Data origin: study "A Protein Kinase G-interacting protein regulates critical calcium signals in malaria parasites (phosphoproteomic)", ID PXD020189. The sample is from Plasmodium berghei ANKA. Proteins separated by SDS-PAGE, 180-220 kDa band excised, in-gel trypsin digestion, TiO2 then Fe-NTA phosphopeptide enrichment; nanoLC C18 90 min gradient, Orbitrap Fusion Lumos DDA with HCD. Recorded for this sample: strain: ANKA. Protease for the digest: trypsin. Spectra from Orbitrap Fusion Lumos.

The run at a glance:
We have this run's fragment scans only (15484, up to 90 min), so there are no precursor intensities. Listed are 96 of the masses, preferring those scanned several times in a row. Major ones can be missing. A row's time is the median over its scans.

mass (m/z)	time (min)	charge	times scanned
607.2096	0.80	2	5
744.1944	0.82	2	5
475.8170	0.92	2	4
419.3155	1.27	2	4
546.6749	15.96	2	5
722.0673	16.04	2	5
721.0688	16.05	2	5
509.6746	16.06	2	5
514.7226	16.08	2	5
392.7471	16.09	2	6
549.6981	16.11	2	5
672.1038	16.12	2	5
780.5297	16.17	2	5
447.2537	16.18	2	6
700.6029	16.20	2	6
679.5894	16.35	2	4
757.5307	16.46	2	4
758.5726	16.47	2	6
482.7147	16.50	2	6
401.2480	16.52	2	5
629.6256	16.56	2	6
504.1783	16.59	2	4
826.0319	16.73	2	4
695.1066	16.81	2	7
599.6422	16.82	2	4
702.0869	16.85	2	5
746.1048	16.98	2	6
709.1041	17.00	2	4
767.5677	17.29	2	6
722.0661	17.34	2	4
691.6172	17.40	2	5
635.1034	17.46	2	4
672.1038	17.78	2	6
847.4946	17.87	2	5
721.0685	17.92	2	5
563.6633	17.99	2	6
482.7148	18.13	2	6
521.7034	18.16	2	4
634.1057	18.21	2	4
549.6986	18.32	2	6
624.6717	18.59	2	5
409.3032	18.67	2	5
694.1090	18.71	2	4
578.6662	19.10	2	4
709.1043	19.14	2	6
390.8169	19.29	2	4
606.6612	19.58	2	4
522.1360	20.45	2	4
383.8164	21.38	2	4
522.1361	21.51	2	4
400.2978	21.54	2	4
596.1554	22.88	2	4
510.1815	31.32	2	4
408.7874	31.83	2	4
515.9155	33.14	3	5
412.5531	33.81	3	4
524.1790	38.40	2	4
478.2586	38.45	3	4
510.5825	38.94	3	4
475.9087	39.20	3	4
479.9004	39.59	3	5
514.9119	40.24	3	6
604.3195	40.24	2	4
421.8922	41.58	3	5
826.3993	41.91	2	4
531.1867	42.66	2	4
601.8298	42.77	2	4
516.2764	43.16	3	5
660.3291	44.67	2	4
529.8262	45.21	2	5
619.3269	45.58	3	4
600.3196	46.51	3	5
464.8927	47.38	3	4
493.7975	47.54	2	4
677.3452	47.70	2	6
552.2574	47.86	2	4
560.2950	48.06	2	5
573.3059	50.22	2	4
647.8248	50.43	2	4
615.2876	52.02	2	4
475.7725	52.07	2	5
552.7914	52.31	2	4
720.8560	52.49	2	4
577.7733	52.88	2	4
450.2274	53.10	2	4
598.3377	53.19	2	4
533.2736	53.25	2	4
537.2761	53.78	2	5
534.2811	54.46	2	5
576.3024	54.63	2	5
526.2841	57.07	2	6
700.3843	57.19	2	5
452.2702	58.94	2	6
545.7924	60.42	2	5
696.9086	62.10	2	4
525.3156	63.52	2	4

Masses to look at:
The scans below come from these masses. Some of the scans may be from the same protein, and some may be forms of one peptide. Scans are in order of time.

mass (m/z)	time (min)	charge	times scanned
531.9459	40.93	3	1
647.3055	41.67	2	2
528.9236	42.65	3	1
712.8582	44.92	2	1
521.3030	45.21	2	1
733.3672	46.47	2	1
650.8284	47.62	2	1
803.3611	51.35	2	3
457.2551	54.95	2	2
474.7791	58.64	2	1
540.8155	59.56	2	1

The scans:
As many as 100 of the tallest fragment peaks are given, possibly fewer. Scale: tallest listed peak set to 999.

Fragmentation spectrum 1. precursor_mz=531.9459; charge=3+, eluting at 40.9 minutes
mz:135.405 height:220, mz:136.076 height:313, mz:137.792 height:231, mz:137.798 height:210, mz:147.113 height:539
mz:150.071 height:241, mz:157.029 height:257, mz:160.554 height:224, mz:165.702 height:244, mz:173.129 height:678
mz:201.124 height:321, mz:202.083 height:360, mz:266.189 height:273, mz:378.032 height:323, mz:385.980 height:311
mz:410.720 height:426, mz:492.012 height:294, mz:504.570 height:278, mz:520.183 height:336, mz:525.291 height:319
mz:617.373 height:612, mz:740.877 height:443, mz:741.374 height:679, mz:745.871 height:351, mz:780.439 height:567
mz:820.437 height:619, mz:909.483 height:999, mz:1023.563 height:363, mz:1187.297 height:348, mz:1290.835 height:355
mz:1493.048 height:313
Assigned peaks: 147.11 -> y1 | 617.37 -> y5 | 780.44 -> y6 | 909.48 -> y7 | 740.88 -> y12++ | 201.12 -> b2 | 173.13 -> a2 | 136.08 -> imm(Y) | 741.37 -> y12++ isotope
Likeliest peptide: LSNEQIEYSINRK 99%
From: DDRGK domain-containing protein, putative (PBANKA_0927700, A0A509AQ22)

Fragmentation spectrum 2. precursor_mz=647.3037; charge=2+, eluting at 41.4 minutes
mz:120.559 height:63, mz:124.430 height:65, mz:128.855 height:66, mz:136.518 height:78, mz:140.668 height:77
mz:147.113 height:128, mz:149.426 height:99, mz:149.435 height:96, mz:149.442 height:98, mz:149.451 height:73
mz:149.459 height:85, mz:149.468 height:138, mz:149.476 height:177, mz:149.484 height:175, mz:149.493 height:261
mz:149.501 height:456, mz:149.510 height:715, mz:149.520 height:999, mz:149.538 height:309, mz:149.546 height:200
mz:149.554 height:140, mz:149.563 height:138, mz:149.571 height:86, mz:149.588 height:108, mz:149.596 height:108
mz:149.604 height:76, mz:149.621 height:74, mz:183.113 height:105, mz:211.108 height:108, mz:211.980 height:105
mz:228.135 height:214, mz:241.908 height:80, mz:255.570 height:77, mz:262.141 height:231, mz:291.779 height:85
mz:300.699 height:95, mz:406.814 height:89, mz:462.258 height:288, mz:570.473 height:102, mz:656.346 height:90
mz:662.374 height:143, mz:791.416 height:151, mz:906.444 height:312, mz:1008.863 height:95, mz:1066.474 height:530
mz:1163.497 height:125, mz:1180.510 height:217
Assigned peaks: 147.11 -> y1 | 262.14 -> y2 | 462.26 -> y4 | 662.37 -> y6 | 791.42 -> y7 | 906.44 -> y8 | 1066.47 -> y9 | 1180.51 -> y10 | 228.14 -> b2 | 1163.50 -> y10-NH3 | 211.11 -> b2-NH3
Likeliest peptide: LNC[Carbamidomethyl]DESISIDK 99%
From: nucleoside-diphosphate kinase (PBANKA_0104400, A0A509AAB1)

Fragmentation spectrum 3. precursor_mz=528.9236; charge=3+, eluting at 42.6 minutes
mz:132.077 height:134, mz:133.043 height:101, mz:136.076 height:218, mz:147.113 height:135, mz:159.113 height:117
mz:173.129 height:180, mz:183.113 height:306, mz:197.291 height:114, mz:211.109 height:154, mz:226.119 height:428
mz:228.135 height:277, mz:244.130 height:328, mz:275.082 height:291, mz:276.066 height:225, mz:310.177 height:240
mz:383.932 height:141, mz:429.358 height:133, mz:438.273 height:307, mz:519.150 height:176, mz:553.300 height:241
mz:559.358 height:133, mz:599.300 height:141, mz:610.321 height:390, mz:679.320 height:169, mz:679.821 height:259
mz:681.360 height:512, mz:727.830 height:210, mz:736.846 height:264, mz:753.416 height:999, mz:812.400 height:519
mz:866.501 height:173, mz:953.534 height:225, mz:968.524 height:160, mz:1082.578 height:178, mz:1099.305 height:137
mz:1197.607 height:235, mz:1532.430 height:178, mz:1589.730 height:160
Relative to scan 2, this peptide measures about 291.16 Da heavier. The peaks in common include that scan's b2 and y1. Shifted by that mass: that scan's y2 to 553.30 (y4 here), y4 to 753.42 (y6 here), y6 to 953.53 (y8 here), y7 to 1082.58 (y9 here), y8 to 1197.61 (y10 here).
Assigned peaks: 147.11 -> y1 | 310.18 -> y2 | 438.27 -> y3 | 553.30 -> y4 | 753.42 -> y6 | 866.50 -> y7 | 953.53 -> y8 | 1082.58 -> y9 | 1197.61 -> y10 | 599.30 -> y10++ | 679.32 -> y11++ | 228.14 -> b2 | 727.83 -> y12-NH3++ | 211.11 -> b2-NH3 | 244.13 -> internal DK | 275.08 -> internal NC[Carbamidomethyl] | 276.07 -> internal C[Carbamidomethyl]D | 519.15 -> internal NC[Carbamidomethyl]DE | 133.04 -> imm(C(cam)) | 136.08 -> imm(Y) | 679.82 -> y11++ isotope
Likeliest peptide: LNC[Carbamidomethyl]DESISIDKYK 99%
From: nucleoside-diphosphate kinase (PBANKA_0104400, A0A509AAB1)

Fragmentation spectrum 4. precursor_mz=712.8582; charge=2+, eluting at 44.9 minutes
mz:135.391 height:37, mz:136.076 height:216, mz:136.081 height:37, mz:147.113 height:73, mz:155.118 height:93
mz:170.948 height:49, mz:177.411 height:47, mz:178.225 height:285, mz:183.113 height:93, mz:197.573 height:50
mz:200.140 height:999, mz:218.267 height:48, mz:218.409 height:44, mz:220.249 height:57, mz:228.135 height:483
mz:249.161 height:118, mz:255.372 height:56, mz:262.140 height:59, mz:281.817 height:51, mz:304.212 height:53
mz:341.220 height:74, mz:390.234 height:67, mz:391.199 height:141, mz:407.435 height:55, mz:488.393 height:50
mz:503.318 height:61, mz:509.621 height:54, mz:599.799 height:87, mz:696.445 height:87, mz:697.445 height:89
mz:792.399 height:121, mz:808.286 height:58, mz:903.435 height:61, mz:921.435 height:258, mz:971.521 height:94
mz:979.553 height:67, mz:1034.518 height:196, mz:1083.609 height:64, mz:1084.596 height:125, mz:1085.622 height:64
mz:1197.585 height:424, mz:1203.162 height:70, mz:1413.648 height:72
Assigned peaks: 147.11 -> y1 | 262.14 -> y2 | 390.23 -> y3 | 503.32 -> y4 | 792.40 -> y6 | 921.44 -> y7 | 1034.52 -> y8 | 1197.59 -> y9 | 228.14 -> b2 | 391.20 -> b3 | 903.44 -> y7-H2O | 200.14 -> a2 | 136.08 -> imm(Y)
Likeliest peptide: NIYIEEC[Carbamidomethyl]IKDK 99%
From: nucleoside-diphosphate kinase (PBANKA_0104400, A0A509AAB1)

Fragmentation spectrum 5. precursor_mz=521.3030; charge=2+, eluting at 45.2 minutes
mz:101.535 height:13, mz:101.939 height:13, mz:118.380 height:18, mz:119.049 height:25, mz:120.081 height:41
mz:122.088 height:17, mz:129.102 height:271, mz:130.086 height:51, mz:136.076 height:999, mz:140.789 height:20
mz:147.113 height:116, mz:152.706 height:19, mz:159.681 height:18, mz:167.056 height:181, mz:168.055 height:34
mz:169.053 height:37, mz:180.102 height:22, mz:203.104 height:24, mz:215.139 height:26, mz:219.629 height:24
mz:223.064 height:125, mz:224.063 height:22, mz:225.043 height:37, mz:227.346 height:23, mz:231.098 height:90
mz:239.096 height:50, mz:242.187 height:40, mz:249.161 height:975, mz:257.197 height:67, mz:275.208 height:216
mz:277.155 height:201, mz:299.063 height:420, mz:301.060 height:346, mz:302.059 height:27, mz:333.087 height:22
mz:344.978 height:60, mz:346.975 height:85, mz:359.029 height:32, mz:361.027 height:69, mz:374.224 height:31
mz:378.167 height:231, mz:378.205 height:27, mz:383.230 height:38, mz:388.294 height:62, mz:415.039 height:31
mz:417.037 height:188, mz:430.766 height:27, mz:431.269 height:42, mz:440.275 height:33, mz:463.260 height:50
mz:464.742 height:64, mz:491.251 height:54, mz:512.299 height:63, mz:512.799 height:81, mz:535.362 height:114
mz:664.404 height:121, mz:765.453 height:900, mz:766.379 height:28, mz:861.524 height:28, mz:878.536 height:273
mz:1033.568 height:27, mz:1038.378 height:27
Assigned peaks: 147.11 -> y1 | 275.21 -> y2 | 388.29 -> y3 | 535.36 -> y4 | 664.40 -> y5 | 765.45 -> y6 | 383.23 -> y6++ | 878.54 -> y7 | 277.16 -> b2 | 378.21 -> b3 | 129.10 -> y1-H2O | 130.09 -> y1-NH3 | 257.20 -> y2-H2O | 374.22 -> y6-H2O++ | 430.77 -> y7-H2O++ | 249.16 -> a2 | 512.30 -> precursor-H2O++ | 203.10 -> internal TE-CO | 215.14 -> internal LT | 231.10 -> internal TE | 242.19 -> internal IK | 378.17 -> internal TEF | 491.25 -> internal LTEF | 120.08 -> imm(F) | 136.08 -> imm(Y) | 512.80 -> precursor-H2O++ isotope
Likeliest peptide: YLTEFIKK 99%
From: nucleoside-diphosphate kinase (PBANKA_0104400, A0A509AAB1)

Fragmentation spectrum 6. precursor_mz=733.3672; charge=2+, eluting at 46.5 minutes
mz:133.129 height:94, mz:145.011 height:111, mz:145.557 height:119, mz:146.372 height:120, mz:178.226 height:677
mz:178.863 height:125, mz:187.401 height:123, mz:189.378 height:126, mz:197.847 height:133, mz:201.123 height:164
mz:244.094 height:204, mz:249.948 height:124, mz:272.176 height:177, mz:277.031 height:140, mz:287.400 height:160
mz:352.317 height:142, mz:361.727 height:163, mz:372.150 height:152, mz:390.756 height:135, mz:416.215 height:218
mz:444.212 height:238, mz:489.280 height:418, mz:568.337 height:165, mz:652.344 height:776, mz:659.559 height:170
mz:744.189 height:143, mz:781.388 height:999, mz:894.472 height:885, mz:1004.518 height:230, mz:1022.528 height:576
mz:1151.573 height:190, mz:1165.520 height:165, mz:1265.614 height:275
Compared with scan 1, the neutral mass is about 128.10 Da lighter. Recurring here: scan 1's b2. Moved by the same mass: that scan's y5 to 489.28 (y4 here), y6 to 652.34 (y5 here), y7 to 781.39 (y6 here).
Assigned peaks: 489.28 -> y4 | 652.34 -> y5 | 781.39 -> y6 | 894.47 -> y7 | 1022.53 -> y8 | 1151.57 -> y9 | 1265.61 -> y10 | 201.12 -> b2 | 444.21 -> b4 | 1004.52 -> y8-H2O | 416.22 -> a4 | 244.09 -> internal NE | 372.15 -> internal NEQ
Likeliest peptide: LSNEQIEYSINR 99%
From: DDRGK domain-containing protein, putative (PBANKA_0927700, A0A509AQ22)

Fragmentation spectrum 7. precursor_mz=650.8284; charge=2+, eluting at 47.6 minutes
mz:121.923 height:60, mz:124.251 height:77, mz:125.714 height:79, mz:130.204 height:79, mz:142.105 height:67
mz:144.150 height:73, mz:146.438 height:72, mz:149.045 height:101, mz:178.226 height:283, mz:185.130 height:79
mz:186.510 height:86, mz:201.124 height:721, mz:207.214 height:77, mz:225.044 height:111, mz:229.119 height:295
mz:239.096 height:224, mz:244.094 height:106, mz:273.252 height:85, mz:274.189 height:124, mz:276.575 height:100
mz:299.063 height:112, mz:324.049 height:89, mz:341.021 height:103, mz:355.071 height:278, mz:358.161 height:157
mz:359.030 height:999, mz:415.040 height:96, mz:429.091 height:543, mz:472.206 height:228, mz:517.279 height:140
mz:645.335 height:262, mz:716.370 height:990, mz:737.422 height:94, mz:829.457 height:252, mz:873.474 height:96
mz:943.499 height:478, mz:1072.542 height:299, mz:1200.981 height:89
Assigned peaks: 274.19 -> y2 | 517.28 -> y4 | 645.34 -> y5 | 716.37 -> y6 | 829.46 -> y7 | 943.50 -> y8 | 1072.54 -> y9 | 229.12 -> b2 | 358.16 -> b3 | 472.21 -> b4 | 201.12 -> a2 | 185.13 -> internal IA | 244.09 -> internal EN
Likeliest peptide: DIENIAQNEVR 99%
From: DDRGK domain-containing protein, putative (PBANKA_0927700, A0A509AQ22)

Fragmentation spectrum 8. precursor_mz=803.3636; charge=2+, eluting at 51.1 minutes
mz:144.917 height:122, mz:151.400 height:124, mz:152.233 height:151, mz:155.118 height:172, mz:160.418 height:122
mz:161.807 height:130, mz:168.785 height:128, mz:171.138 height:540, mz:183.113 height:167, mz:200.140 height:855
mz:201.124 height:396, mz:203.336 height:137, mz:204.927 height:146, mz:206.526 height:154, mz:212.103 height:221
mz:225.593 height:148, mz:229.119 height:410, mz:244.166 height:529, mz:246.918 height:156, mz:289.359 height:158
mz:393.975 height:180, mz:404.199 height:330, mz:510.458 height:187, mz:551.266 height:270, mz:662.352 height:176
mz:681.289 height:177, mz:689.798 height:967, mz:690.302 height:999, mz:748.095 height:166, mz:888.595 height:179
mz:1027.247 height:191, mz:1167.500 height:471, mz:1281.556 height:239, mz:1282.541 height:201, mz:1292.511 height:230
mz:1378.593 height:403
Assigned peaks: 244.17 -> y2 | 404.20 -> y3 | 551.27 -> y4 | 1167.50 -> y9 | 1281.56 -> y10 | 1378.59 -> y11 | 689.80 -> y11++ | 681.29 -> y11-NH3++ | 200.14 -> a2 | 212.10 -> internal PN | 690.30 -> y11++ isotope
Likeliest peptide: NIPNNC[Carbamidomethyl]DNIFC[Carbamidomethyl]PK 99%
From: nucleoside-diphosphate kinase (PBANKA_0104400, A0A509AAB1)

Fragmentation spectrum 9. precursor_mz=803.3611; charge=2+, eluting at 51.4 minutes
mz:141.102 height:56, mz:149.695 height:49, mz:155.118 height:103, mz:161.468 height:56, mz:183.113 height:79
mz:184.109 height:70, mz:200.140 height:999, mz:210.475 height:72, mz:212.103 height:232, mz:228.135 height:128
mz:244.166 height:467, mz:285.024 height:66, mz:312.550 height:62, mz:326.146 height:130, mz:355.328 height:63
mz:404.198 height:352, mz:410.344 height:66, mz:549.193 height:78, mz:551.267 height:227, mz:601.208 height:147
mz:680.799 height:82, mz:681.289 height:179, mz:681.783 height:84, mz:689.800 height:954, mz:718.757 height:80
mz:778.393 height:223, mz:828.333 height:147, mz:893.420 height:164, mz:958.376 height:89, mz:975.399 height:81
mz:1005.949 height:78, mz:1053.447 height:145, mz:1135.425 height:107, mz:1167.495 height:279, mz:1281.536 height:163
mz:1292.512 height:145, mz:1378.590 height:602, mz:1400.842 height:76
The same precursor as scan 8 and at about the same time. Shared peaks include that scan's y2, y3, y4, y9, y10, y11 and y11++.
Assigned peaks: 244.17 -> y2 | 404.20 -> y3 | 551.27 -> y4 | 778.39 -> y6 | 893.42 -> y7 | 1053.45 -> y8 | 1167.50 -> y9 | 1281.54 -> y10 | 1378.59 -> y11 | 689.80 -> y11++ | 228.14 -> b2 | 828.33 -> b7 | 680.80 -> y11-H2O++ | 681.29 -> y11-NH3++ | 200.14 -> a2 | 184.11 -> internal PN-CO | 212.10 -> internal PN | 326.15 -> internal PNN | 601.21 -> internal PNNC[Carbamidomethyl]D
Likeliest peptide: NIPNNC[Carbamidomethyl]DNIFC[Carbamidomethyl]PK 99%
From: nucleoside-diphosphate kinase (PBANKA_0104400, A0A509AAB1)

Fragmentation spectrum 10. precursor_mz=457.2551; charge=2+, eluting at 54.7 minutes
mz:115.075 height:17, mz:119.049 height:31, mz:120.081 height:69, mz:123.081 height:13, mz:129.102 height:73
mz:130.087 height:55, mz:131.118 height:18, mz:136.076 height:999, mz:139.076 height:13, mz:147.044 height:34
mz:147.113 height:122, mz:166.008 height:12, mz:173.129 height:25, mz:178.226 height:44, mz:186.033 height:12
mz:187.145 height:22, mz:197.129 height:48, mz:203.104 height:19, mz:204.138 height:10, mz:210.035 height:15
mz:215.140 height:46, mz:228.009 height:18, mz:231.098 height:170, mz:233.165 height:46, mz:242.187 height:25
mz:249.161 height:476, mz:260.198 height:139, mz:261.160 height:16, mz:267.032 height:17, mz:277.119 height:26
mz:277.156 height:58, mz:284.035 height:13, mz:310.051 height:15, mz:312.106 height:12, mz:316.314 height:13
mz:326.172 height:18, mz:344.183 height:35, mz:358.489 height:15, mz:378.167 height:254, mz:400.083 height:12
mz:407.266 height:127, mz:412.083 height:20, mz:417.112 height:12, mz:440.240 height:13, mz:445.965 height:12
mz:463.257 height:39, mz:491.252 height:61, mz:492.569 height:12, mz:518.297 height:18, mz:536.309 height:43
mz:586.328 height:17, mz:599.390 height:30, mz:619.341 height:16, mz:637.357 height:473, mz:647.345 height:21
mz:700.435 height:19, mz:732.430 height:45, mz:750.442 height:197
Compared with scan 5, the neutral mass is about 128.10 Da lighter. Shared peaks include that scan's b2 and y1. Moved by the same mass: scan 5's y3 to 260.20 (y2 here), y4 to 407.27 (y3 here), y5 to 536.31 (y4 here), y6 to 637.36 (y5 here), y7 to 750.44 (y6 here).
Assigned peaks: 147.11 -> y1 | 260.20 -> y2 | 407.27 -> y3 | 536.31 -> y4 | 637.36 -> y5 | 750.44 -> y6 | 277.16 -> b2 | 129.10 -> y1-H2O | 130.09 -> y1-NH3 | 242.19 -> y2-H2O | 518.30 -> y4-H2O | 619.34 -> y5-H2O | 732.43 -> y6-H2O | 249.16 -> a2 | 187.15 -> internal LT-CO | 197.13 -> internal LT-H2O | 203.10 -> internal TE-CO | 215.14 -> internal LT | 231.10 -> internal TE | 233.17 -> internal FI-CO | 261.16 -> internal FI | 277.12 -> internal EF | 326.17 -> internal LTE-H2O | 344.18 -> internal LTE | 378.17 -> internal TEF | 491.25 -> internal LTEF | 120.08 -> imm(F) | 136.08 -> imm(Y)
Likeliest peptide: YLTEFIK 99%
From: nucleoside-diphosphate kinase (PBANKA_0104400, A0A509AAB1)

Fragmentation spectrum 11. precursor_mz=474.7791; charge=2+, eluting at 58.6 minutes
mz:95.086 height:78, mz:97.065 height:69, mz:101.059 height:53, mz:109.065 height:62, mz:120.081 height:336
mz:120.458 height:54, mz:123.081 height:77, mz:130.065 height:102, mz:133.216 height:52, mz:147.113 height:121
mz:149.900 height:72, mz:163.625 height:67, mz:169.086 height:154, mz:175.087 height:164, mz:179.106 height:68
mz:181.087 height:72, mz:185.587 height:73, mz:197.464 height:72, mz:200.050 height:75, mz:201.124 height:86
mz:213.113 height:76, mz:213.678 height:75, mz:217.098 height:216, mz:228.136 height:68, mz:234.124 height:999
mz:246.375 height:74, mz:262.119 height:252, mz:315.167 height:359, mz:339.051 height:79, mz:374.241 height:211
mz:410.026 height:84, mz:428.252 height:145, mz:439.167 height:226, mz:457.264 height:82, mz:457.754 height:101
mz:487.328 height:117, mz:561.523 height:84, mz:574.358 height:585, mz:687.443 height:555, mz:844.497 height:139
Assigned peaks: 147.11 -> y1 | 374.24 -> y3 | 487.33 -> y4 | 574.36 -> y5 | 687.44 -> y6 | 262.12 -> b2 | 234.12 -> a2 | 201.12 -> internal IS | 228.14 -> internal IN | 315.17 -> internal SIN | 428.25 -> internal ISIN | 120.08 -> imm(F)
Likeliest peptide: NFISINIK 99%
From: nucleoside-diphosphate kinase (PBANKA_0104400, A0A509AAB1)

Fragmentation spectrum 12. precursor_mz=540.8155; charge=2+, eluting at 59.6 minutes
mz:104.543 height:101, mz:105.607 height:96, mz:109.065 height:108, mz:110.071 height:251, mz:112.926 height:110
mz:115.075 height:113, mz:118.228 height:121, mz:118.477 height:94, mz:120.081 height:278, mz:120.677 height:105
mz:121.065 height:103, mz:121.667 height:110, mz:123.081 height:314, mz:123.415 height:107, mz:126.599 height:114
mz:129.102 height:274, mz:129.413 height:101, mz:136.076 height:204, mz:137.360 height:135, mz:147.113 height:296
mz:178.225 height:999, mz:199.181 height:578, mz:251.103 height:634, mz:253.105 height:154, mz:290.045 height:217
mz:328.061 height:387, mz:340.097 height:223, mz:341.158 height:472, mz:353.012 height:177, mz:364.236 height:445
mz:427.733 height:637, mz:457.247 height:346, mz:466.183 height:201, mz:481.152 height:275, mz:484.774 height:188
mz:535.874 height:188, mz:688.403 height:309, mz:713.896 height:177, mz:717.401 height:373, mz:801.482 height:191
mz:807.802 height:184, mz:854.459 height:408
Assigned peaks: 147.11 -> y1 | 457.25 -> y3 | 717.40 -> y5 | 854.46 -> y6 | 427.73 -> y6++ | 364.24 -> b3 | 129.10 -> y1-H2O | 199.18 -> a2 | 110.07 -> imm(H) | 120.08 -> imm(F) | 136.08 -> imm(Y)
Likeliest peptide: IIHFIYFK 40%
From: nucleoside-diphosphate kinase (PBANKA_0104400, A0A509AAB1), if the peptide is right

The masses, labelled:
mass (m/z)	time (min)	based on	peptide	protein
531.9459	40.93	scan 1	LSNEQIEYSINRK	DDRGK domain-containing protein, putative (A0A509AQ22)
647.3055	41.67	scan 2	LNC[Carbamidomethyl]DESISIDK	nucleoside-diphosphate kinase (A0A509AAB1)
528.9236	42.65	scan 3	LNC[Carbamidomethyl]DESISIDKYK	nucleoside-diphosphate kinase (A0A509AAB1)
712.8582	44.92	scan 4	NIYIEEC[Carbamidomethyl]IKDK	nucleoside-diphosphate kinase (A0A509AAB1)
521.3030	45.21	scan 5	YLTEFIKK	nucleoside-diphosphate kinase (A0A509AAB1)
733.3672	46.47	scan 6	LSNEQIEYSINR	DDRGK domain-containing protein, putative (A0A509AQ22)
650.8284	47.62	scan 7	DIENIAQNEVR	DDRGK domain-containing protein, putative (A0A509AQ22)
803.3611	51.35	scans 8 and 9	NIPNNC[Carbamidomethyl]DNIFC[Carbamidomethyl]PK	nucleoside-diphosphate kinase (A0A509AAB1)
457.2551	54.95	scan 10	YLTEFIK	nucleoside-diphosphate kinase (A0A509AAB1)
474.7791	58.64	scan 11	NFISINIK	nucleoside-diphosphate kinase (A0A509AAB1)
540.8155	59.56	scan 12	IIHFIYFK (only a guess)	nucleoside-diphosphate kinase (A0A509AAB1), if the peptide is right

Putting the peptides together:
- Scans 1, 6 and 7: 3 peptides of DDRGK domain-containing protein, putative (PBANKA_0927700, A0A509AQ22). These scans cover residues 1059-1071 and 1079-1089 of its 1889 residues.
- Scans 2, 3, 4, 5, 8, 9, 10 and 11: 7 peptides of nucleoside-diphosphate kinase (PBANKA_0104400, A0A509AAB1). These scans cover residues 1443-1455, 1481-1499 and 1604-1624 of its 1657 residues. Scan 12 may belong here too.